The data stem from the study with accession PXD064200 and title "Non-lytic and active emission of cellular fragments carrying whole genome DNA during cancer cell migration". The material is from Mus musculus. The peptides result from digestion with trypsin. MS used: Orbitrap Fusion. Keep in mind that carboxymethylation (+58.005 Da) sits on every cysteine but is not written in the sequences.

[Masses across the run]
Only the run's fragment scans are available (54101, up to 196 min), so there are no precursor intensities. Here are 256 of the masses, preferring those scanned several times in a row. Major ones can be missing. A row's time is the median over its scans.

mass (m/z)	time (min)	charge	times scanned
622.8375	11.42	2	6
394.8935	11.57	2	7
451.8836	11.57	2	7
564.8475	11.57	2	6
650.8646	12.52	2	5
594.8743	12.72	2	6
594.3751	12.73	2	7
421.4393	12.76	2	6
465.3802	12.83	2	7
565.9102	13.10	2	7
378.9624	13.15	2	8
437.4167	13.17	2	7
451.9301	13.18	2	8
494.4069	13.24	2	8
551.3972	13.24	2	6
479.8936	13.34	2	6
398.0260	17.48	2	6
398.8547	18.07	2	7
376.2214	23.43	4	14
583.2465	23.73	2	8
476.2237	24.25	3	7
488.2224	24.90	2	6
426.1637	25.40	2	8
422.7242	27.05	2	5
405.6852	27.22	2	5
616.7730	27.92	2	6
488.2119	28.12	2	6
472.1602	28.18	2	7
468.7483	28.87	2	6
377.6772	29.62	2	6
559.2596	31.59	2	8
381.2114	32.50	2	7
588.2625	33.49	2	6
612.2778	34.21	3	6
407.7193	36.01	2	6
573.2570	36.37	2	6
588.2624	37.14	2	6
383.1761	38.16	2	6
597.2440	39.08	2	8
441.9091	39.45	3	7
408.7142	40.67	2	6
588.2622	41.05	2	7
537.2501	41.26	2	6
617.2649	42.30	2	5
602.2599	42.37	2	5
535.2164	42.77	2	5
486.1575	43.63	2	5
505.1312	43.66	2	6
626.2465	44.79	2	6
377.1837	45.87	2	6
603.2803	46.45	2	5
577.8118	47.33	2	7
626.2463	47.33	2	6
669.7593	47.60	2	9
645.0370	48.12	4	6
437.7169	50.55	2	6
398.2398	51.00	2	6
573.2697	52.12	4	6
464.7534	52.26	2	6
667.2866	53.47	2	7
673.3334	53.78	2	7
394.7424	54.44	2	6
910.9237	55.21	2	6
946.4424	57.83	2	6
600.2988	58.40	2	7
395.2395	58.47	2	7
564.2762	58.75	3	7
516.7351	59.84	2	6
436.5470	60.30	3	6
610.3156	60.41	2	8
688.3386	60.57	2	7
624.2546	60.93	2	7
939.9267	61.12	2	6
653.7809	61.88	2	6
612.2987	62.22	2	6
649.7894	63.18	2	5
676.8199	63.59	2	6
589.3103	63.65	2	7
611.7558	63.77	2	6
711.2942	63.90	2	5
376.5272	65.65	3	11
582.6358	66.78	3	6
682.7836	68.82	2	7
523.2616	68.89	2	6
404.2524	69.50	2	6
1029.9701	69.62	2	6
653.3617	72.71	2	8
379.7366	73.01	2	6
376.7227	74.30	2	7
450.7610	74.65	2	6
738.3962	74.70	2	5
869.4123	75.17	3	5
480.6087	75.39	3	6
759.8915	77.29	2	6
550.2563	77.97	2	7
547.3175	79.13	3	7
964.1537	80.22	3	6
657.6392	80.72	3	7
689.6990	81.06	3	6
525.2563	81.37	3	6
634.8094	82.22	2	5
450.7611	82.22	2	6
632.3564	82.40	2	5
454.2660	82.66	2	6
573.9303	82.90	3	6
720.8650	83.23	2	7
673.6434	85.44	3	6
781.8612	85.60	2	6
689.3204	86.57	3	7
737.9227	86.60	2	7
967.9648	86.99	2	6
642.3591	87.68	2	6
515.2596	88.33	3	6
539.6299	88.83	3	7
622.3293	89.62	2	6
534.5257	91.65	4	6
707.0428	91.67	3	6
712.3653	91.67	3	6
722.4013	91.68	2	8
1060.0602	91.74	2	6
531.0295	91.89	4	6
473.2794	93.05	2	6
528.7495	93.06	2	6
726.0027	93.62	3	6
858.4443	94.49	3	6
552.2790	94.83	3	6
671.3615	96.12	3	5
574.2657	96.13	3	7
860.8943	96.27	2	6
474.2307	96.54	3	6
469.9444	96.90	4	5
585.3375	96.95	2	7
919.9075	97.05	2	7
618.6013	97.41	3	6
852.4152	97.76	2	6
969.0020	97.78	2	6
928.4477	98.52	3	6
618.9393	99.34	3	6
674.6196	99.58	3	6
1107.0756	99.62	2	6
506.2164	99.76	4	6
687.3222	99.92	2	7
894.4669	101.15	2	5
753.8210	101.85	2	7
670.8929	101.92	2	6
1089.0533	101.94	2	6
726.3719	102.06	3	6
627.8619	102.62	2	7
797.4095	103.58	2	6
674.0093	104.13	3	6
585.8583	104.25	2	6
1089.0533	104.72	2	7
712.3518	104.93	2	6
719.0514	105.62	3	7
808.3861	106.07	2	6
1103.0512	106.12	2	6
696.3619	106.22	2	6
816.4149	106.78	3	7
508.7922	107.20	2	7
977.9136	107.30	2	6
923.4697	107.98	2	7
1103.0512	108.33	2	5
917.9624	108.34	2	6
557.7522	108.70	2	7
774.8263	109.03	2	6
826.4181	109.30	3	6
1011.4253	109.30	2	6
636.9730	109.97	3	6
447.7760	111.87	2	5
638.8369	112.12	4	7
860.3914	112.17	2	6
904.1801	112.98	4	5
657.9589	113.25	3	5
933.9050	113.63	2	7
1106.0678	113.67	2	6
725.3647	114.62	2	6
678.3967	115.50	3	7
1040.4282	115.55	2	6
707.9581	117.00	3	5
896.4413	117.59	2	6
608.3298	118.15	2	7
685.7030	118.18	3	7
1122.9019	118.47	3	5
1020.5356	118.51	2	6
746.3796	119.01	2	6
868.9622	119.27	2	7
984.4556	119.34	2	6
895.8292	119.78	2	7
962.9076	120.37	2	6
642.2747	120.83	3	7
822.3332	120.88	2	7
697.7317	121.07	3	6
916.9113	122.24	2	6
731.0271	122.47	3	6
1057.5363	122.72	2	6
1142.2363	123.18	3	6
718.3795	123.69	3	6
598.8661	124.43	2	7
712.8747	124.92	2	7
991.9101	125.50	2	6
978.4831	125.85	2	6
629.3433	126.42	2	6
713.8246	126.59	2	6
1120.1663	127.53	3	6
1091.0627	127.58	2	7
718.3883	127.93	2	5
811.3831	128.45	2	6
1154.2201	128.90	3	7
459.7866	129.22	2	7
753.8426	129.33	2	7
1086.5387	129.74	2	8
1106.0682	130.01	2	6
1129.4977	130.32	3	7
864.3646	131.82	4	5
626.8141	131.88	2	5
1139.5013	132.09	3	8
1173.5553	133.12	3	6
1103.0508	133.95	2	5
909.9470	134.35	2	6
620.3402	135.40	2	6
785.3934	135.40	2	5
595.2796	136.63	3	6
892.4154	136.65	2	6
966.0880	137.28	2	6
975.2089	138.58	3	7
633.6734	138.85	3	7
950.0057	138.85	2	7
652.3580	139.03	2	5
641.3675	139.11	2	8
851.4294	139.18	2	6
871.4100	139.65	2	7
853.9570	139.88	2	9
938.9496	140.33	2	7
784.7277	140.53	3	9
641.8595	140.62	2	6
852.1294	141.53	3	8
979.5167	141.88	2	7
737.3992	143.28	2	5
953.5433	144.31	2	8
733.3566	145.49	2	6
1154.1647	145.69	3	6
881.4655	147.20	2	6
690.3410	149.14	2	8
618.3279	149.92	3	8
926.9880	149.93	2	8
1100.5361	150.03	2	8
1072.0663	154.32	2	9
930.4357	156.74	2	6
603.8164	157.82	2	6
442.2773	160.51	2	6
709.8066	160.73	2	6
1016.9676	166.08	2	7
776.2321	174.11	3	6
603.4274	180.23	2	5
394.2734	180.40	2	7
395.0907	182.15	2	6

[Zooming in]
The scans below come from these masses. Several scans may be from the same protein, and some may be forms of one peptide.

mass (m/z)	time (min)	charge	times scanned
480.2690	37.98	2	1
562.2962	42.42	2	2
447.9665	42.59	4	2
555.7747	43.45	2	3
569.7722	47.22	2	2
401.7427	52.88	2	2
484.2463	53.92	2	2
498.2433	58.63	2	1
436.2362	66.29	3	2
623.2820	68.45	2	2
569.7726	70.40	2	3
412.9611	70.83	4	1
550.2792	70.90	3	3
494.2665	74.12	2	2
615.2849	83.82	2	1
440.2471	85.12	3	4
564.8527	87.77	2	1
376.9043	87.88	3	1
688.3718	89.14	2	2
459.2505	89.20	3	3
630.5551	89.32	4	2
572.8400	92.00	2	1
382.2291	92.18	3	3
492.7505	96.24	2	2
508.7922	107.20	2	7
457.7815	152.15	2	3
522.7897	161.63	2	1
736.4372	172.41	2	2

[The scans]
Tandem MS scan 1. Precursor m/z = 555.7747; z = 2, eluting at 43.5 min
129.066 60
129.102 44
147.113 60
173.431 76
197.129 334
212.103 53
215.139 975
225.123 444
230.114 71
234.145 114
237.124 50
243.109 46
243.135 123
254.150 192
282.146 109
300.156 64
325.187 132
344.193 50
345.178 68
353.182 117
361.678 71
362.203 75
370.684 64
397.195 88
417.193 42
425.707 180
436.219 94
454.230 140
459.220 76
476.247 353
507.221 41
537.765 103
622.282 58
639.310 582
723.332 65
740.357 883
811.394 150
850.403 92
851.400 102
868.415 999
Ion assignments:
- 868.42: y8
- 215.14: a2
- 740.36: y6
- 639.31: y5
- 225.12: b2-H2O
- 476.25: y4
- 425.71: y8-H2O 2+
- 811.39: y7
- 454.23: b5-H2O
- 243.14: b2
- 353.18: b4-H2O
- 234.15: y2
- 282.15: b3-H2O
- 851.40: y8-NH3
- 850.40: y8-H2O
- 397.20: y7-H2O 2+
- 459.22: y4-NH3
- 362.20: y3
- 230.11: internal GAT
- 361.68: y6-H2O 2+
- 345.18: y3-NH3
- 723.33: y6-NH3
- 300.16: b3
- 370.68: y6 2+
- 147.11: y1
- 129.07: internal GA
- 622.28: y5-NH3
- 212.10: internal GAT-H2O
- 344.19: y3-H2O
- 243.11: internal NQ
- 129.10: y1-H2O
- 507.22: internal TYNQ
Top candidate: ELGATYNQSK
Estimated confidence: very strong
Other possibilities: n/a
Protein: Gag-Pol polyprotein (A0A7S8ZXC7)

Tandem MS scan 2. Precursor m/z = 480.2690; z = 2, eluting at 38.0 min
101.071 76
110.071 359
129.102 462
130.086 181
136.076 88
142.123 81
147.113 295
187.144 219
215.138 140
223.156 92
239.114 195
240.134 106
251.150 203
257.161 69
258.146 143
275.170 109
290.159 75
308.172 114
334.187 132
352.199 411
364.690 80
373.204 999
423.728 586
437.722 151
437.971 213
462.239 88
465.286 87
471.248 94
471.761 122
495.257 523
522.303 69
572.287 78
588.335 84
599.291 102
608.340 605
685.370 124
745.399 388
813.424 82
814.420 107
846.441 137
Ion assignments:
- 373.20: y6 2+
- 608.34: y5
- 423.73: y7 2+
- 495.26: y4
- 129.10: y1-H2O
- 352.20: b3
- 745.40: y6
- 110.07: immonium H
- 147.11: y1
- 187.14: a2
- 251.15: internal HL
- 239.11: internal TH
- 130.09: y1-NH3
- 258.15: y2-NH3
- 215.14: b2
- 846.44: y7
- 334.19: b3-H2O
- 685.37: b6
- 471.76: p-NH3 2+
- 308.17: internal HLG
- 275.17: y2
- 223.16: internal HL-CO
- 136.08: immonium Y
- 465.29: b4
- 813.42: b7
- 364.69: y6-NH3 2+
- 101.07: immonium Q
- 257.16: y2-H2O
- 522.30: b5
Top candidate: LTHLGYQK
Estimated confidence: very strong
Other possibilities: n/a
Protein: Gag-Pol polyprotein (A0A7S8ZXC7)

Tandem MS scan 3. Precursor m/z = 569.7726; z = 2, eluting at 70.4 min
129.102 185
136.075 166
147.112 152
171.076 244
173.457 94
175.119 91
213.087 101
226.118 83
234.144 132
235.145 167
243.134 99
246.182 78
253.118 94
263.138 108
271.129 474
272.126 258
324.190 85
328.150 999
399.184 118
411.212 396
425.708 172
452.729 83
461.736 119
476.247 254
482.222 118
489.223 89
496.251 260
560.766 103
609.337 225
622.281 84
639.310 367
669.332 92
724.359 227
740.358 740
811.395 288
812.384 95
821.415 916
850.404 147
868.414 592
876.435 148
Against scan 1, this peptide measures about 28.00 Da heavier. The peaks in common include that scan's y1, y2, y4, y5, y6, y7 and y8. Moved by the same mass: scan 1's b2 to 271.13, b3 to 328.15.
Ion assignments:
- 328.15: b3
- 740.36: y6
- 868.41: y8
- 271.13: b2
- 639.31: y5
- 811.40: y7
- 476.25: y4
- 129.10: y1-H2O
- 425.71: y8-H2O 2+
- 136.08: immonium Y
- 147.11: y1
- 850.40: y8-H2O
- 234.14: y2
- 482.22: b5-H2O
- 399.18: b4
- 560.77: p-H2O 2+
- 243.13: a2
- 253.12: b2-H2O
- 622.28: y5-NH3
Top candidate: (+27.99)-ELGATYNQSK
Estimated confidence: strong
Other possibilities: n/a
Protein: Gag-Pol polyprotein (A0A7S8ZXC7)

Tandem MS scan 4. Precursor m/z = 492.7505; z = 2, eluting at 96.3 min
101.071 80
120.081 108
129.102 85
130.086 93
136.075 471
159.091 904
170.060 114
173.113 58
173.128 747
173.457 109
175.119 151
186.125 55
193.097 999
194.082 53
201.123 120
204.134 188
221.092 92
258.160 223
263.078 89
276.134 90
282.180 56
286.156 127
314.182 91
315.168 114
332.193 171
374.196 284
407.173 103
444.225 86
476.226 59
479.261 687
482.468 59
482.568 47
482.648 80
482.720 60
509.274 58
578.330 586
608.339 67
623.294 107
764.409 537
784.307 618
Ion assignments:
- 193.10: a2
- 159.09: immonium W
- 479.26: y4
- 578.33: y5
- 764.41: y6
- 136.08: immonium Y
- 374.20: y6-NH3 2+
- 258.16: internal WV-CO
- 204.13: y2
- 332.19: y3
- 286.16: internal WV
- 315.17: y3-NH3
- 120.08: immonium F
- 407.17: b3
- 130.09: y1-NH3
- 221.09: b2
- 314.18: y3-H2O
- 276.13: internal FQ
- 129.10: y1-H2O
- 101.07: immonium Q
- 186.13: y2-H2O
Top candidate: GYWVFQGK
Estimated confidence: very strong
Other possibilities: n/a
Protein: Gag-Pol polyprotein (A0A7S8ZXC7)

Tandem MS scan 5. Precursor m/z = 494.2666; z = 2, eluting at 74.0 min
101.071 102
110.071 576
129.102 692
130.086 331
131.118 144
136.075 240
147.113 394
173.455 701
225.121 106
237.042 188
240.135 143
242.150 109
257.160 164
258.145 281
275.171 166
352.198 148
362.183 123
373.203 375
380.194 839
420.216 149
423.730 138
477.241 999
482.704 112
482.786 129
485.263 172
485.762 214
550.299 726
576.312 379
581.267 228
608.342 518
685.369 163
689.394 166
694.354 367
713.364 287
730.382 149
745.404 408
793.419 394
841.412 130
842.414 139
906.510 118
Relative to scan 2, this peptide measures about 28.00 Da heavier. Recurring here: scan 2's y1, y2, y5, y6, y6 2+ and y7 2+. Moved by the same mass: that scan's b3 to 380.19, b5 to 550.30, b6 to 713.36, b7 to 841.41.
Ion assignments:
- 380.19: b3
- 550.30: b5
- 129.10: y1-H2O
- 110.07: immonium H
- 608.34: y5
- 745.40: y6
- 147.11: y1
- 373.20: y6 2+
- 130.09: y1-NH3
- 713.36: b6
- 258.15: y2-NH3
- 136.08: immonium Y
- 485.26: p-H2O 2+
- 275.17: y2
- 257.16: y2-H2O
- 685.37: a6
- 352.20: a3
- 842.41: b7 iso1
- 423.73: y7 2+
- 841.41: b7
- 362.18: b3-H2O
- 225.12: b2-H2O
- 101.07: immonium Q
Top candidate: (+27.99)-LTHLGYQK
Estimated confidence: strong
Other possibilities: n/a
Protein: Gag-Pol polyprotein (A0A7S8ZXC7)

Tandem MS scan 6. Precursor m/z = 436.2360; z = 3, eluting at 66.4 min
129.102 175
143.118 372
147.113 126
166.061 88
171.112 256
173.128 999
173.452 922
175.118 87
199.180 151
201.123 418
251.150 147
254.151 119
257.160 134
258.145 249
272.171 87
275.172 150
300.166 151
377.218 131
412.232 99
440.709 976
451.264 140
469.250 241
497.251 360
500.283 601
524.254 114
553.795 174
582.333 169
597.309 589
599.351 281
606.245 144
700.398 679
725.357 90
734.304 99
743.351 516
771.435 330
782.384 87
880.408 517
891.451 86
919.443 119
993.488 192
Ion assignments:
- 173.13: a2
- 440.71: y7 2+
- 597.31: y10 2+
- 880.41: y7
- 743.35: y6
- 201.12: b2
- 143.12: internal LG-CO
- 497.25: y8 2+
- 171.11: internal LG
- 258.15: y2-NH3
- 469.25: y4
- 993.49: y8
- 129.10: y1-H2O
- 553.80: y9 2+
- 582.33: y5
- 275.17: y2
- 251.15: internal IH
- 451.26: internal SIIH
- 257.16: y2-H2O
- 147.11: y1
- 412.23: y3
- 725.36: b6
Top candidate: LSIIHCLGHQK
Estimated confidence: very strong
Other possibilities: n/a
Protein: Gag-Pol polyprotein (A0A7S8ZXC7)

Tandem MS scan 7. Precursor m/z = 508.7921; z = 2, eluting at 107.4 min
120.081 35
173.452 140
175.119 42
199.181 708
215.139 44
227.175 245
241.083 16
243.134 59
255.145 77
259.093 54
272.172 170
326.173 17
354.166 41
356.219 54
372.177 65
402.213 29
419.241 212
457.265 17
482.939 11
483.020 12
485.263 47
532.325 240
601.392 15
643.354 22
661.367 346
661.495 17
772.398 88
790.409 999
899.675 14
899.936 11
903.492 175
Ion assignments:
- 790.41: y6
- 199.18: a2
- 661.37: y5
- 227.18: b2
- 532.33: y4
- 419.24: y3
- 903.49: y7
- 272.17: y2
- 772.40: y6-H2O
- 255.15: y2-NH3
- 372.18: internal LEE
- 243.13: internal LE
- 259.09: internal EE
- 356.22: b3
- 485.26: b4
- 215.14: internal LE-CO
- 175.12: y1
- 354.17: internal LEE-H2O
- 120.08: immonium F
- 402.21: y3-NH3
- 643.35: y5-H2O
- 457.27: a4
- 241.08: internal EE-H2O
Top candidate: LLEEIFPR
Estimated confidence: very strong
Other possibilities: n/a
Protein: Gag-Pol polyprotein (A0A7S8ZXC7)

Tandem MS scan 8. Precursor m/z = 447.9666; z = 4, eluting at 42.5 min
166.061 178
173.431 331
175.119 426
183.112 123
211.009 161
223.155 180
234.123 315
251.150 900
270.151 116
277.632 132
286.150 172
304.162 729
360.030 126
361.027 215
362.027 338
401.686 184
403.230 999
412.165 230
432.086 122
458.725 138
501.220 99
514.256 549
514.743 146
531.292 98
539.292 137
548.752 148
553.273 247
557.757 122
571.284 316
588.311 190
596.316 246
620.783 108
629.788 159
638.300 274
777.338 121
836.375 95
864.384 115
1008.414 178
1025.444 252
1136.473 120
Ion assignments:
- 403.23: y3
- 251.15: b2
- 304.16: y2
- 175.12: y1
- 571.28: y5-NH3
- 412.17: b3
- 588.31: y5
- 401.69: b6 2+
- 223.16: a2
- 286.15: y2-H2O
- 629.79: b11 2+
- 548.75: b9-H2O 2+
- 557.76: b9 2+
- 620.78: b11-H2O 2+
- 531.29: y4
Top candidate: LHCAYRPQSSGQVER
Estimated confidence: very strong
Other possibilities: n/a
Protein: Gag-Pol polyprotein (A0A7S8ZXC7)

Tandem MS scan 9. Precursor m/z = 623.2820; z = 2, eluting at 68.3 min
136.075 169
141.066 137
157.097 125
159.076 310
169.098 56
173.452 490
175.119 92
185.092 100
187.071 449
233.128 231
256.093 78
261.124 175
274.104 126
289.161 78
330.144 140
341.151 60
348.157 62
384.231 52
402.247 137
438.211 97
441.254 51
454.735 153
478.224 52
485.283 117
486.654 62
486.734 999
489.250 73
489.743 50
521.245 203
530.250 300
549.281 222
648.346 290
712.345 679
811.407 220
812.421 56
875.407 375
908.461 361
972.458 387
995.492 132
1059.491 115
Ion assignments:
- 486.73: y7 2+
- 712.35: y5
- 187.07: b2
- 972.46: y7
- 875.41: y6
- 908.46: y7-CH4SO
- 159.08: a2
- 530.25: y8 2+
- 648.35: y5-CH4SO
- 233.13: internal PY-CO
- 549.28: y4
- 811.41: y6-CH4SO
- 521.25: y8-H2O 2+
- 261.12: internal PY
- 136.08: immonium Y
- 454.74: y7-CH4SO 2+
- 330.14: internal SPY-H2O
- 402.25: y3
- 995.49: y8-CH4SO
- 274.10: b3
- 157.10: internal SP-CO
- 485.28: y4-CH4SO
- 1059.49: y8
- 185.09: internal SP
- 438.21: y6 2+
- 175.12: y1
- 289.16: y2
- 256.09: b3-H2O
- 348.16: internal SPY
- 478.22: y7-NH3 2+
Top candidate: GESPYYM(+15.99)LNR
Estimated confidence: very strong
Other possibilities: n/a
Protein: Gag-Pol polyprotein (A0A7S8ZXC7)

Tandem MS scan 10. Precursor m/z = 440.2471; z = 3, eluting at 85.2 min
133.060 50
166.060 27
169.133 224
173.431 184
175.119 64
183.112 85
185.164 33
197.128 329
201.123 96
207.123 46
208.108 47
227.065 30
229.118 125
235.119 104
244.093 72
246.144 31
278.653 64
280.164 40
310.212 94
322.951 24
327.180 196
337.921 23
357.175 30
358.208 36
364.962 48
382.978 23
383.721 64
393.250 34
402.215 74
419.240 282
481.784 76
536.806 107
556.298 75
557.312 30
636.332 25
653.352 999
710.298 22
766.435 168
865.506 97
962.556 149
Ion assignments:
- 653.35: y5
- 197.13: internal PV
- 419.24: y3
- 169.13: internal PV-CO
- 327.18: y5 2+
- 766.44: y6
- 962.56: y8
- 229.12: b2
- 235.12: internal PH
- 865.51: y7
- 201.12: a2
- 310.21: internal PVI
- 481.78: y8 2+
- 556.30: y4
- 402.22: y3-NH3
- 244.09: internal DQ
- 175.12: y1
- 278.65: y4 2+
- 383.72: y6 2+
- 207.12: internal PH-CO
- 357.18: b3
Top candidate: LDQPVIPHPFR
Estimated confidence: very strong
Other possibilities: n/a
Protein: Gag-Pol polyprotein (A0A7S8ZXC7)

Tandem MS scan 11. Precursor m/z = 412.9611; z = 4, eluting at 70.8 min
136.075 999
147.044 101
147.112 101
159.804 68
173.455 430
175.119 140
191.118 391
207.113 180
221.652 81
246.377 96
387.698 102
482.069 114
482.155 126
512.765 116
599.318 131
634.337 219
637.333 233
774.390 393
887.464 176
Ion assignments:
- 136.08: immonium Y
- 774.39: y6
- 637.33: y5
- 634.34: y11 2+
- 207.11: a2
- 887.46: y7
- 175.12: y1
- 512.77: y8 2+
- 387.70: y6 2+
Top candidate: YAFATAHIHGEIYR
Estimated confidence: strong
Other possibilities: n/a
Protein: Gag-Pol polyprotein (A0A7S8ZXC7)

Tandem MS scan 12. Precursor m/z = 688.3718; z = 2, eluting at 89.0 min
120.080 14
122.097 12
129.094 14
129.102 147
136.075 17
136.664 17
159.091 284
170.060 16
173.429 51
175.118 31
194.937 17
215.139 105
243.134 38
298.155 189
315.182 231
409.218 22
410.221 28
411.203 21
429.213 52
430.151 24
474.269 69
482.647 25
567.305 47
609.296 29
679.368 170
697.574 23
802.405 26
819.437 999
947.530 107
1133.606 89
Ion assignments:
- 819.44: y7
- 159.09: immonium W
- 315.18: internal WK
- 679.37: p-H2O 2+
- 947.53: y8
- 215.14: a2
- 1133.61: y9
- 474.27: y8 2+
- 429.21: b3
- 567.31: y9 2+
- 243.13: b2
- 175.12: y1
- 609.30: y5
- 410.22: y7 2+
- 802.41: y7-NH3
- 409.22: y3
- 411.20: b3-H2O
- 136.08: immonium Y
Top candidate: EIWKPLAEAYR
Estimated confidence: very strong
Other possibilities: n/a
Protein: Gag-Pol polyprotein (A0A7S8ZXC7)

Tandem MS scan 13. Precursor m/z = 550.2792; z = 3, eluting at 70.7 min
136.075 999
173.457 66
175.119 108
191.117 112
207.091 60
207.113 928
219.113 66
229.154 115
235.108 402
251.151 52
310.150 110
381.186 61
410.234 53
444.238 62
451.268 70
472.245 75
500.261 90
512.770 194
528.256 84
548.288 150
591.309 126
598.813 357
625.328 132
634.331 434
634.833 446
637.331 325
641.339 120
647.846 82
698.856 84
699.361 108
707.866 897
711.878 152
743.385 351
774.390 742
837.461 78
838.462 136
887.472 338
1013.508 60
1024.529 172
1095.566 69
The same neutral mass as scan 11, at another charge and at about the same time. The peaks in common include scan 11's y1, y5, y6, y7, y8 2+ and y11 2+.
Ion assignments:
- 136.08: immonium Y
- 207.11: a2
- 707.87: y12 2+
- 774.39: y6
- 634.83: y11 2+ iso1
- 634.33: y11 2+
- 235.11: b2
- 598.81: y10 2+
- 743.39: y13 2+
- 887.47: y7
- 637.33: y5
- 512.77: y8 2+
- 1024.53: y8
- 548.29: y9 2+
- 625.33: y11-H2O 2+
- 191.12: internal AF-CO
- 310.15: internal TAH
- 699.36: y12-H2O 2+ iso1
- 175.12: y1
- 698.86: y12-H2O 2+
- 472.25: y12 3+
- 451.27: y3
- 1095.57: y9
- 219.11: internal AF
- 444.24: y7 2+
- 381.19: internal ATAH
- 251.15: internal HI
Top candidate: YAFATAHIHGEIYR
Estimated confidence: very strong
Other possibilities: n/a
Protein: Gag-Pol polyprotein (A0A7S8ZXC7)

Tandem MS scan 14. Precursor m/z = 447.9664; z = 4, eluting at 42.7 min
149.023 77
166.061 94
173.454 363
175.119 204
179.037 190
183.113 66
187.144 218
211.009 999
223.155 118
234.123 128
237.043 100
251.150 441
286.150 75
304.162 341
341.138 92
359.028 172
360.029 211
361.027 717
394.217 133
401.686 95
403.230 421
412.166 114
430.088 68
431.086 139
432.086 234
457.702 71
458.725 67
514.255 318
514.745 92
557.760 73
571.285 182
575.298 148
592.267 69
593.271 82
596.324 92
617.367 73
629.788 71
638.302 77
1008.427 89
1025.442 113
The same precursor as scan 8 and at about the same time. Recurring here: scan 8's b2, b3, b6 2+, b9 2+, b11 2+, y1, y2 and y3.
Ion assignments:
- 251.15: b2
- 403.23: y3
- 304.16: y2
- 175.12: y1
- 571.29: y5-NH3
- 223.16: a2
- 412.17: b3
- 401.69: b6 2+
- 286.15: y2-H2O
- 557.76: b9 2+
- 629.79: b11 2+
- 592.27: b10-H2O 2+
Top candidate: LHCAYRPQSSGQVER
Estimated confidence: very strong
Other possibilities: n/a
Protein: Gag-Pol polyprotein (A0A7S8ZXC7)

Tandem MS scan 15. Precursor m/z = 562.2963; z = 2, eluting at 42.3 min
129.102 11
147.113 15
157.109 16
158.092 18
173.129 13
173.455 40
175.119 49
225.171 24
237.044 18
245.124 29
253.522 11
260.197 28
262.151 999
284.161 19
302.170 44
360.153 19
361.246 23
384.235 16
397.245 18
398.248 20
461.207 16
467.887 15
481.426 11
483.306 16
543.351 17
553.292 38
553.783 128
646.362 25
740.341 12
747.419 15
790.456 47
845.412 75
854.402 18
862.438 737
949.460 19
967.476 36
Ion assignments:
- 262.15: y2
- 862.44: b7
- 553.78: p-NH3 2+
- 845.41: b7-NH3
- 175.12: y1
- 553.29: p-H2O 2+
- 967.48: y8
- 245.12: y2-NH3
- 646.36: b5
- 949.46: b8
- 360.15: y3-NH3
- 158.09: y1-NH3
- 854.40: y7
- 483.31: b4
- 461.21: y4-NH3
- 157.11: y1-H2O
- 384.24: b3
- 747.42: b6
Top candidate: RLNVYTDSR
Estimated confidence: very strong
Other possibilities: n/a
Protein: Gag-Pol polyprotein (A0A7S8ZXC7)

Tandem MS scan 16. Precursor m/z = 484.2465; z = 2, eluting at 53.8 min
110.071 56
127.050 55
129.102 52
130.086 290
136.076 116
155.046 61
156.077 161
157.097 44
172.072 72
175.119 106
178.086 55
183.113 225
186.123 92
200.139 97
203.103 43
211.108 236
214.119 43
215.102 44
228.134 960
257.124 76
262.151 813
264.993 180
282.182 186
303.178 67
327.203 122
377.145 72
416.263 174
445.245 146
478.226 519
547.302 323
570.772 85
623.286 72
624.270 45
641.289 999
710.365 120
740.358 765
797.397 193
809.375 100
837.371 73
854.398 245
Against scan 15, this peptide measures about 156.10 Da lighter. Shared peaks include scan 15's y1, y2 and y7. Shifted by that mass: that scan's b3 to 228.13 (b2 here), b4 to 327.20 (b3 here).
Ion assignments:
- 641.29: y5
- 228.13: b2
- 262.15: y2
- 740.36: y6
- 478.23: y4
- 854.40: y7
- 211.11: b2-NH3
- 327.20: b3
- 136.08: immonium Y
- 175.12: y1
- 200.14: a2
- 186.12: internal NV-CO
- 837.37: y7-NH3
- 214.12: internal NV
Top candidate: LNVYTDSR
Estimated confidence: very strong
Other possibilities: n/a
Protein: Gag-Pol polyprotein (A0A7S8ZXC7)

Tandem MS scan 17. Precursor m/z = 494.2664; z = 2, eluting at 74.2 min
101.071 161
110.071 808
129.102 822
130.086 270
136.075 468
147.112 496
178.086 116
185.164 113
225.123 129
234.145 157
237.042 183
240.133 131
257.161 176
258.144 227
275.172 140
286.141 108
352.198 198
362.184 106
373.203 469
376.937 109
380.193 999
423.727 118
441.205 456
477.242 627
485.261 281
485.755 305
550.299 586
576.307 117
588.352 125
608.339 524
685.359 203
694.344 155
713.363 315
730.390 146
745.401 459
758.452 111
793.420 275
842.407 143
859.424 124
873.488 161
The same precursor as scan 5 and at about the same time. The peaks in common include that scan's b5, b6, y1, y2, y5, y6, y6 2+ and y7 2+.
Ion assignments:
- 380.19: b3
- 129.10: y1-H2O
- 110.07: immonium H
- 550.30: b5
- 608.34: y5
- 147.11: y1
- 373.20: y6 2+
- 136.08: immonium Y
- 745.40: y6
- 713.36: b6
- 485.76: p-NH3 2+
- 485.26: p-H2O 2+
- 130.09: y1-NH3
- 258.14: y2-NH3
- 352.20: a3
- 257.16: y2-H2O
- 101.07: immonium Q
- 275.17: y2
- 225.12: b2-H2O
- 423.73: y7 2+
- 362.18: b3-H2O
Top candidate: (+27.99)-LTHLGYQK
Estimated confidence: strong
Other possibilities: n/a
Protein: Gag-Pol polyprotein (A0A7S8ZXC7)

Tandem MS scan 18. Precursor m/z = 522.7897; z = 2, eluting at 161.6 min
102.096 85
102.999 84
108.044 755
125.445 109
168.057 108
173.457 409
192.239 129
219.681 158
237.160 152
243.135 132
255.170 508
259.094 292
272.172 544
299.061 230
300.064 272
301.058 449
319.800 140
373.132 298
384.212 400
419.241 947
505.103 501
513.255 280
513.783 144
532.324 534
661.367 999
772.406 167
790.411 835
Against scan 7, this peptide measures about 28.00 Da heavier. Recurring here: that scan's y2, y3, y4, y5 and y6. Shifted by that mass: that scan's b2 to 255.17, b3 to 384.21, b4 to 513.26.
Ion assignments:
- 661.37: y5
- 419.24: y3
- 790.41: y6
- 272.17: y2
- 532.32: y4
- 255.17: b2
- 384.21: b3
- 259.09: internal EE
- 513.26: b4
- 772.41: y6-H2O
- 237.16: b2-H2O
- 513.78: p-H2O 2+
- 243.14: internal LE
Top candidate: (+27.99)-LLEEIFPR
Estimated confidence: strong
Other possibilities: n/a
Protein: Gag-Pol polyprotein (A0A7S8ZXC7)

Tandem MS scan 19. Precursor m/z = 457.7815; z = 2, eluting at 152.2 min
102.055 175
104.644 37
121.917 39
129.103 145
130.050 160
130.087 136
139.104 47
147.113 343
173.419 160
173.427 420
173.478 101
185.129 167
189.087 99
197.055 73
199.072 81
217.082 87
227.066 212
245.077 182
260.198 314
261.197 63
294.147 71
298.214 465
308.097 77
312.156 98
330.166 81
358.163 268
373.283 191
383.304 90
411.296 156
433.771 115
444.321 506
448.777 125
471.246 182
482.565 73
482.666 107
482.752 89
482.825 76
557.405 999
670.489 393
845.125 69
Ion assignments:
- 557.41: y5
- 444.32: y4
- 298.21: internal ILA
- 670.49: y6
- 147.11: y1
- 260.20: y2
- 358.16: b3
- 227.07: b2-H2O
- 373.28: y3
- 471.25: b4
- 245.08: b2
- 102.06: immonium E
- 185.13: internal LA
- 411.30: internal ILAL
- 129.10: y1-H2O
- 130.09: y1-NH3
- 448.78: p-H2O 2+
- 217.08: a2
- 330.17: a3
Top candidate: (+27.99)-SEILALLK
Estimated confidence: moderate
Other possibilities: S(+27.99)EILALLK (very weak)
Protein: Gag-Pol polyprotein (A0A7S8ZXC7)

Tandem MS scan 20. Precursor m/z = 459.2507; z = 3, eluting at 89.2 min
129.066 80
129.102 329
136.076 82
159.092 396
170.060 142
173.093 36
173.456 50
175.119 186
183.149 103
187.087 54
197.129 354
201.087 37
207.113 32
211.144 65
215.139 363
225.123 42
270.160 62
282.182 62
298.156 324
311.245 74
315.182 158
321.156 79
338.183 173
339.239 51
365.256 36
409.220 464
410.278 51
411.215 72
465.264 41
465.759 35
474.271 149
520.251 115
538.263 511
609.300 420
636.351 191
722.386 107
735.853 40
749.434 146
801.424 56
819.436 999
The same neutral mass as scan 12, at another charge and at about the same time. Recurring here: scan 12's y1, y3, y5, y7 and y8 2+.
Ion assignments:
- 819.44: y7
- 538.26: y4
- 409.22: y3
- 609.30: y5
- 159.09: immonium W
- 215.14: a2
- 636.35: b5-H2O
- 175.12: y1
- 338.18: y2
- 315.18: internal WK
- 474.27: y8 2+
- 749.43: b6-H2O
- 520.25: y4-H2O
- 722.39: y6
- 183.15: internal PL-CO
- 136.08: immonium Y
- 321.16: y2-NH3
- 211.14: internal PL
- 282.18: internal PLA
- 801.42: y7-H2O
- 339.24: internal KPL
- 410.28: internal KPLA
- 225.12: b2-H2O
- 465.26: y8-H2O 2+
- 201.09: internal AE
- 173.09: internal AE-CO
- 465.76: y8-NH3 2+
Top candidate: EIWKPLAEAYR
Estimated confidence: very strong
Other possibilities: n/a
Protein: Gag-Pol polyprotein (A0A7S8ZXC7)

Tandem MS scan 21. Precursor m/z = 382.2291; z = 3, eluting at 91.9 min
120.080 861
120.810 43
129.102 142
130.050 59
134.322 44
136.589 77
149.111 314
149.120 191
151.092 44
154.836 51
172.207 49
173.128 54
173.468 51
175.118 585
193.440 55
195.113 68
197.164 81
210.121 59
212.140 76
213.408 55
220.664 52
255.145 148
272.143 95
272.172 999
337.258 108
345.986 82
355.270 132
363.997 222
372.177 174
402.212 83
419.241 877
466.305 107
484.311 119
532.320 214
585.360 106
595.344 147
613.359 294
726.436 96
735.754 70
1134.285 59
Against scan 7, the neutral mass is about 128.10 Da heavier. Recurring here: scan 7's y1, y2, y3 and y4. Shifted by that mass: that scan's b2 to 355.27 (b3 here), b3 to 484.31 (b4 here), b4 to 613.36 (b5 here).
Ion assignments:
- 272.17: y2
- 419.24: y3
- 120.08: immonium F
- 175.12: y1
- 613.36: b5
- 532.32: y4
- 372.18: internal LEE
- 255.15: y2-NH3
- 595.34: b5-H2O
- 355.27: b3
- 484.31: b4
- 337.26: b3-H2O
- 466.31: b4-H2O
- 585.36: a5
- 726.44: b6
- 402.21: y3-NH3
- 136.59: y2 2+
- 210.12: y3 2+
Top candidate: KLLEEIFPR
Estimated confidence: very strong
Other possibilities: n/a
Protein: Gag-Pol polyprotein (A0A7S8ZXC7)

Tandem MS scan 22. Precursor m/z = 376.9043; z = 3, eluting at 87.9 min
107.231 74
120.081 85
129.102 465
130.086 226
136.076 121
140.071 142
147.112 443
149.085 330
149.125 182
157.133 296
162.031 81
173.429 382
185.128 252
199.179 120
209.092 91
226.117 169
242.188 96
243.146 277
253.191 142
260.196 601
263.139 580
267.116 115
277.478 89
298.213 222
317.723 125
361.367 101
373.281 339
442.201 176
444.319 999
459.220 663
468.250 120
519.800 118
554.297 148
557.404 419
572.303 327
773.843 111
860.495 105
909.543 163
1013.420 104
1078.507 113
Ion assignments:
- 444.32: y4
- 459.22: b4
- 260.20: y2
- 129.10: y1-H2O
- 147.11: y1
- 557.40: y5
- 373.28: y3
- 572.30: b5
- 157.13: internal LA-CO
- 243.15: b2
- 185.13: internal LA
- 130.09: y1-NH3
- 298.21: internal ILA
- 226.12: b2-NH3
- 554.30: b5-H2O
- 242.19: y2-H2O
Top candidate: NKSEILALLK
Estimated confidence: very strong
Other possibilities: n/a
Protein: Gag-Pol polyprotein (A0A7S8ZXC7)

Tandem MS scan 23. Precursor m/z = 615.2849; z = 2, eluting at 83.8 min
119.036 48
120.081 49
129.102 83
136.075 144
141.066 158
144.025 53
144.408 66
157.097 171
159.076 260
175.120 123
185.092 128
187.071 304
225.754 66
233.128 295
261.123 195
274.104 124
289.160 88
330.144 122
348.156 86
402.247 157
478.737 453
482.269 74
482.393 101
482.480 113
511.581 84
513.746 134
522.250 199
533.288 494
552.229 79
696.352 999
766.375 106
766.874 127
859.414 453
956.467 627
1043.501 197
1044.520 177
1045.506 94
Against scan 9, this peptide measures about 15.99 Da lighter. Shared peaks include scan 9's b2, b3, y1, y2 and y3. Shifted by that mass, divided by the ion's charge: scan 9's y4 to 533.29, y5 to 696.35, y6 to 859.41, y7 to 956.47, y7 2+ to 478.74.
Ion assignments:
- 696.35: y5
- 956.47: y7
- 533.29: y4
- 859.41: y6
- 478.74: y7 2+
- 187.07: b2
- 233.13: internal PY-CO
- 159.08: a2
- 522.25: y8 2+
- 1043.50: y8
- 261.12: internal PY
- 157.10: internal SP-CO
- 402.25: y3
- 136.08: immonium Y
- 513.75: y8-NH3 2+
- 185.09: internal SP
- 274.10: b3
- 175.12: y1
- 330.14: internal SPY-H2O
- 289.16: y2
- 348.16: internal SPY
Top candidate: GESPYYMLNR
Estimated confidence: very strong
Other possibilities: n/a
Protein: Gag-Pol polyprotein (A0A7S8ZXC7)

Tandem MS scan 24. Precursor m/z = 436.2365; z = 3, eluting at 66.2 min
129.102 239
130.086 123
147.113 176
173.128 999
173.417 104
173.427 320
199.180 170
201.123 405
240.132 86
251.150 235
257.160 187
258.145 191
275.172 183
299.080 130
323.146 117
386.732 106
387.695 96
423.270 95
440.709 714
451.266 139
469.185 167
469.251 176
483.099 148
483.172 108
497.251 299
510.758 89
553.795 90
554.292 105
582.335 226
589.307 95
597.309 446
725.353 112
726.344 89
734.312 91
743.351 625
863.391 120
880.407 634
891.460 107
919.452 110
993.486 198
Same precursor as scan 6 and at about the same time. Recurring here: that scan's y5, y6, y7, y7 2+, y8, y8 2+, y9 2+ and y10 2+.
Ion assignments:
- 173.13: a2
- 440.71: y7 2+
- 880.41: y7
- 743.35: y6
- 597.31: y10 2+
- 201.12: b2
- 497.25: y8 2+
- 129.10: y1-H2O
- 251.15: internal IH
- 582.34: y5
- 993.49: y8
- 258.15: y2-NH3
- 257.16: y2-H2O
- 275.17: y2
- 469.25: y4
- 147.11: y1
- 469.19: internal HCLG
- 451.27: internal SIIH
- 299.08: internal HC
- 130.09: y1-NH3
- 863.39: y7-NH3
- 323.15: internal GHQ
- 554.29: y9 2+ iso1
- 553.80: y9 2+
Top candidate: LSIIHCLGHQK
Estimated confidence: very strong
Other possibilities: n/a
Protein: Gag-Pol polyprotein (A0A7S8ZXC7)

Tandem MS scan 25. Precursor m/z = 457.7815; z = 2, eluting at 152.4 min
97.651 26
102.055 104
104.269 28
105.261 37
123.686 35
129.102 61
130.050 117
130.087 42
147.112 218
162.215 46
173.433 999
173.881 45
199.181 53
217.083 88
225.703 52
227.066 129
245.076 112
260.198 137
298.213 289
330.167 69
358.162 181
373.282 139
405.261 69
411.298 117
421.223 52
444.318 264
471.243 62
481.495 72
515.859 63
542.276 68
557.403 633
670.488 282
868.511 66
Compared with scan 22, the neutral mass is about 214.14 Da lighter. The peaks in common include scan 22's y1, y2, y3, y4 and y5. Moved by the same mass: that scan's b4 to 245.08 (b2 here), b5 to 358.16 (b3 here).
Ion assignments:
- 557.40: y5
- 298.21: internal ILA
- 670.49: y6
- 444.32: y4
- 147.11: y1
- 358.16: b3
- 373.28: y3
- 260.20: y2
- 227.07: b2-H2O
- 411.30: internal ILAL
- 245.08: b2
- 102.06: immonium E
- 217.08: a2
- 330.17: a3
- 542.28: b5
- 471.24: b4
- 129.10: y1-H2O
- 130.09: y1-NH3
Top candidate: (+27.99)-SEILALLK
Estimated confidence: moderate
Other possibilities: S(+27.99)EILALLK (very weak)
Protein: Gag-Pol polyprotein (A0A7S8ZXC7)

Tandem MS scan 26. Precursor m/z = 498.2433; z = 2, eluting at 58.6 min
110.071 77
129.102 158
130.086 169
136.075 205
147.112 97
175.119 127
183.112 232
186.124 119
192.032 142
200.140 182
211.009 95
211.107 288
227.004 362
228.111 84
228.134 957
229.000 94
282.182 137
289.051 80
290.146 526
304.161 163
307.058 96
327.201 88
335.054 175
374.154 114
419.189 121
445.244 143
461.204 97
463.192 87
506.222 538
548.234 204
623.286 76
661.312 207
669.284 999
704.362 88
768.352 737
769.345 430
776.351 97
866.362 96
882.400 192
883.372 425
Against scan 16, this peptide measures about 27.99 Da heavier. Shared peaks include that scan's b2, b3 and y1. Moved by the same mass: scan 16's y2 to 290.15, y4 to 506.22, y5 to 669.28, y6 to 768.35, y7 to 882.40.
Ion assignments:
- 669.28: y5
- 228.13: b2
- 768.35: y6
- 506.22: y4
- 290.15: y2
- 211.11: b2-NH3
- 136.08: immonium Y
- 882.40: y7
- 200.14: a2
- 175.12: y1
- 327.20: b3
Top candidate: LNVYTDS(+27.99)R
Estimated confidence: strong
Other possibilities: n/a
Protein: Gag-Pol polyprotein (A0A7S8ZXC7)

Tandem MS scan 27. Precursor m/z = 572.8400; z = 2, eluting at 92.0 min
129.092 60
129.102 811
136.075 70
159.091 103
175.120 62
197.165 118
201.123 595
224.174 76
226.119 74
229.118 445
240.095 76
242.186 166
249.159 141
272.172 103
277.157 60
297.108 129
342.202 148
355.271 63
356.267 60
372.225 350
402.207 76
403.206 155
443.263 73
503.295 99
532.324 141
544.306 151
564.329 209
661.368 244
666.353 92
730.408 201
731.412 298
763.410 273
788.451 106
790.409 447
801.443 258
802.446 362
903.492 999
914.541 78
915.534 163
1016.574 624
Same neutral mass as scan 21, at another charge and at about the same time. Recurring here: that scan's b3, y1, y2 and y4.
Ion assignments:
- 903.49: y7
- 1016.57: y8
- 790.41: y6
- 661.37: y5
- 564.33: p-NH3 2+
- 242.19: b2
- 532.32: y4
- 272.17: y2
- 224.17: b2-H2O
- 402.21: y3-NH3
- 355.27: b3
- 175.12: y1
Top candidate: KLLEEIFPR
Estimated confidence: very strong
Other possibilities: n/a
Protein: Gag-Pol polyprotein (A0A7S8ZXC7)
Probable second peptide in the scan: DLLASVTAPQK, 2+, precursor 571.82. Ions: b2 229.12, b3 342.20, y3 372.23, y4 443.26, y5 544.31, y7 730.41, y8 801.44

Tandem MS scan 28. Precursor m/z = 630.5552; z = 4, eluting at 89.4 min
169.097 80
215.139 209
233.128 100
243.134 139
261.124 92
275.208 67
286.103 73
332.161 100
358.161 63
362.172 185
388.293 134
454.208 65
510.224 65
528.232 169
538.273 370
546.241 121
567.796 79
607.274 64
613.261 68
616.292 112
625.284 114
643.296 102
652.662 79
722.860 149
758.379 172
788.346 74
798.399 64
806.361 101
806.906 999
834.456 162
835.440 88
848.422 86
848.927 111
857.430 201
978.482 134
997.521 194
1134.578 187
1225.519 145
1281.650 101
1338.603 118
Ion assignments:
- 806.91: y13 2+
- 538.27: y13 3+
- 215.14: a2
- 857.43: y14 2+
- 997.52: y8
- 1134.58: y9
- 362.17: internal TPY
- 758.38: y12 2+
- 528.23: b5-H2O
- 834.46: y7
- 722.86: y11 2+
- 243.13: b2
- 388.29: y3
- 978.48: y16-H2O 2+
- 546.24: b5
- 625.28: b6-H2O
- 616.29: internal PAYFH
- 848.93: y14-H2O 2+ iso1
- 643.30: b6
- 1281.65: y10
- 806.36: b7
- 332.16: internal PAY
- 233.13: internal PY-CO
- 261.12: internal PY
- 848.42: y14-H2O 2+
- 169.10: internal PA
- 567.80: y9 2+
- 788.35: b7-H2O
- 275.21: y2
- 798.40: y13-NH3 2+
- 358.16: b3
Top candidate: IEDSTPYTPAYFHYTETDLKK
Estimated confidence: very strong
Other possibilities: n/a
Protein: Gag-Pol polyprotein (A0A7S8ZXC7)

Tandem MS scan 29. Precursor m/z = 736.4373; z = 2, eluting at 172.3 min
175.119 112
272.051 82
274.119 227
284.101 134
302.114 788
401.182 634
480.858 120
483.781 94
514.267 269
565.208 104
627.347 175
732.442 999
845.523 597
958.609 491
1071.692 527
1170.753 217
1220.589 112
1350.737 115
Ion assignments:
- 732.44: y6
- 302.11: b2
- 401.18: b3
- 845.52: y7
- 1071.69: y9
- 958.61: y8
- 514.27: b4
- 274.12: a2
- 1170.75: y10
- 627.35: b5
- 284.10: b2-H2O
- 175.12: y1
Top candidate: DWVLLLPLALYR
Estimated confidence: very strong
Other possibilities: n/a
Protein: Gag-Pol polyprotein (A0A7S8ZXC7)

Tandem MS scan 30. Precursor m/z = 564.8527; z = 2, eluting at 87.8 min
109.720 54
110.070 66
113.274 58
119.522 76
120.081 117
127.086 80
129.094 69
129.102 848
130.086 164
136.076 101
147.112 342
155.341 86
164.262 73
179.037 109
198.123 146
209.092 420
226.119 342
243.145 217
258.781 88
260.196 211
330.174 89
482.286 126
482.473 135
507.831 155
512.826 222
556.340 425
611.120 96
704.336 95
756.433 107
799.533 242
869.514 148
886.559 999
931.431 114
Same neutral mass as scan 22, at another charge and at about the same time. Recurring here: that scan's b2, y1 and y2.
Ion assignments:
- 886.56: y8
- 129.10: y1-H2O
- 556.34: p-NH3 2+
- 226.12: b2-NH3
- 147.11: y1
- 799.53: y7
- 243.15: b2
- 260.20: y2
- 130.09: y1-NH3
- 507.83: y9 2+
- 869.51: b8
- 756.43: b7
- 330.17: b3
Top candidate: NKSEILALLK
Estimated confidence: very strong
Other possibilities: n/a
Protein: Gag-Pol polyprotein (A0A7S8ZXC7)

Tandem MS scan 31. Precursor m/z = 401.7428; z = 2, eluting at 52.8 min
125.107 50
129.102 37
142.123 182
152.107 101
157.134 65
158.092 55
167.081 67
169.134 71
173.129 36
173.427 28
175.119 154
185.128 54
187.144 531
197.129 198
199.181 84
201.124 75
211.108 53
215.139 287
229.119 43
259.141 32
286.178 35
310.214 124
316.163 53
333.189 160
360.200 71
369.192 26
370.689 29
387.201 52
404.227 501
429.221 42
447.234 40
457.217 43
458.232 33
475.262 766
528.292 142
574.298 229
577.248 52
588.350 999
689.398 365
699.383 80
Ion assignments:
- 588.35: y6
- 475.26: y5
- 187.14: a2
- 404.23: y4
- 689.40: y7
- 215.14: b2
- 197.13: b2-H2O
- 333.19: y3
- 175.12: y1
- 310.21: b3-H2O
- 157.13: internal LA-CO
- 158.09: y1-NH3
- 185.13: internal LA
- 316.16: y3-NH3
- 387.20: y4-NH3
- 286.18: internal TLA
- 458.23: y5-NH3
- 259.14: y2-NH3
Top candidate: LTLAAGTR
Estimated confidence: very strong
Other possibilities: n/a
Protein: Gag-Pol polyprotein (A0A7S8ZXC7)

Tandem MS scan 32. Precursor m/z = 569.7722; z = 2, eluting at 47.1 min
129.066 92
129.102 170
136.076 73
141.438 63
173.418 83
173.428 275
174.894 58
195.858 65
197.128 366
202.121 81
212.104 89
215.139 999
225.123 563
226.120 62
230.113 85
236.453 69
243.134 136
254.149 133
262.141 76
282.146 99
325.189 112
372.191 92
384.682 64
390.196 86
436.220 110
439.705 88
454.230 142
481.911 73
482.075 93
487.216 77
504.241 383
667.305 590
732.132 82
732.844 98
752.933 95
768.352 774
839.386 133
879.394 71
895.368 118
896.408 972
Compared with scan 1, this peptide measures about 27.99 Da heavier. The peaks in common include that scan's b2. Moved by the same mass: that scan's y2 to 262.14, y3 to 390.20, y4 to 504.24, y5 to 667.31, y6 to 768.35.
Ion assignments:
- 215.14: a2
- 896.41: y8
- 768.35: y6
- 667.31: y5
- 225.12: b2-H2O
- 504.24: y4
- 129.10: y1-H2O
- 454.23: b5-H2O
- 243.13: b2
- 839.39: y7
- 282.15: b3-H2O
- 372.19: y3-H2O
- 129.07: internal GA
- 212.10: internal GAT-H2O
- 439.71: y8-H2O 2+
- 390.20: y3
- 230.11: internal GAT
- 487.22: y4-NH3
- 262.14: y2
- 136.08: immonium Y
- 879.39: y8-NH3
- 384.68: y6 2+
Top candidate: ELGATYNQS(+27.99)K
Estimated confidence: strong
Other possibilities: n/a
Protein: Gag-Pol polyprotein (A0A7S8ZXC7)

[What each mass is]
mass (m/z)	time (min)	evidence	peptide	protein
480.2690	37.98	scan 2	LTHLGYQK	Gag-Pol polyprotein (A0A7S8ZXC7)
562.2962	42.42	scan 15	RLNVYTDSR	Gag-Pol polyprotein (A0A7S8ZXC7)
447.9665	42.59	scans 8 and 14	LHCAYRPQSSGQVER	Gag-Pol polyprotein (A0A7S8ZXC7)
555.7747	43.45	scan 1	ELGATYNQSK	Gag-Pol polyprotein (A0A7S8ZXC7)
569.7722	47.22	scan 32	ELGATYNQS(+27.99)K	Gag-Pol polyprotein (A0A7S8ZXC7)
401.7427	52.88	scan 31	LTLAAGTR	Gag-Pol polyprotein (A0A7S8ZXC7)
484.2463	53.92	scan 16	LNVYTDSR	Gag-Pol polyprotein (A0A7S8ZXC7)
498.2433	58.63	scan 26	LNVYTDS(+27.99)R	Gag-Pol polyprotein (A0A7S8ZXC7)
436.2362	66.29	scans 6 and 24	LSIIHCLGHQK	Gag-Pol polyprotein (A0A7S8ZXC7)
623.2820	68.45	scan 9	GESPYYM(+15.99)LNR	Gag-Pol polyprotein (A0A7S8ZXC7)
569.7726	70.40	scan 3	(+27.99)-ELGATYNQSK	Gag-Pol polyprotein (A0A7S8ZXC7)
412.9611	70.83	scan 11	YAFATAHIHGEIYR	Gag-Pol polyprotein (A0A7S8ZXC7)
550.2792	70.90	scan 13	YAFATAHIHGEIYR	Gag-Pol polyprotein (A0A7S8ZXC7)
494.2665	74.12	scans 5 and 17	(+27.99)-LTHLGYQK	Gag-Pol polyprotein (A0A7S8ZXC7)
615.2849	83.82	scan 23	GESPYYMLNR	Gag-Pol polyprotein (A0A7S8ZXC7)
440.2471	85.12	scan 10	LDQPVIPHPFR	Gag-Pol polyprotein (A0A7S8ZXC7)
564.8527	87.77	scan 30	NKSEILALLK	Gag-Pol polyprotein (A0A7S8ZXC7)
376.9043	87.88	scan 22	NKSEILALLK	Gag-Pol polyprotein (A0A7S8ZXC7)
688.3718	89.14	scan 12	EIWKPLAEAYR	Gag-Pol polyprotein (A0A7S8ZXC7)
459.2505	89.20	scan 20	EIWKPLAEAYR	Gag-Pol polyprotein (A0A7S8ZXC7)
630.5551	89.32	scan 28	IEDSTPYTPAYFHYTETDLKK	Gag-Pol polyprotein (A0A7S8ZXC7)
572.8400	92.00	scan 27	KLLEEIFPR	Gag-Pol polyprotein (A0A7S8ZXC7)
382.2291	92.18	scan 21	KLLEEIFPR	Gag-Pol polyprotein (A0A7S8ZXC7)
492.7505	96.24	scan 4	GYWVFQGK	Gag-Pol polyprotein (A0A7S8ZXC7)
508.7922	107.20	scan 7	LLEEIFPR	Gag-Pol polyprotein (A0A7S8ZXC7)
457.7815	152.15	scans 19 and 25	(+27.99)-SEILALLK (site uncertain)	Gag-Pol polyprotein (A0A7S8ZXC7)
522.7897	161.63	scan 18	(+27.99)-LLEEIFPR	Gag-Pol polyprotein (A0A7S8ZXC7)
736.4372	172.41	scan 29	DWVLLLPLALYR	Gag-Pol polyprotein (A0A7S8ZXC7)

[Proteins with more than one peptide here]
- Scans 1, 2, 3, 4, 5, 6, 7, 8, 9, 10, 11, 12, 13, 14, 15, 16, 17, 18, 19, 20, 21, 22, 23, 24, 25, 26, 27, 28, 29, 30, 31 and 32: 18 peptides of Gag-Pol polyprotein (A0A7S8ZXC7). These scans cover residues 1235-1257, 1271-1280, 1288-1298, 1330-1350, 1353-1370, 1388-1395, 1403-1412, 1495-1503, 1536-1550, 1562-1581, 1634-1644 and 1647-1657 of its 1734 residues.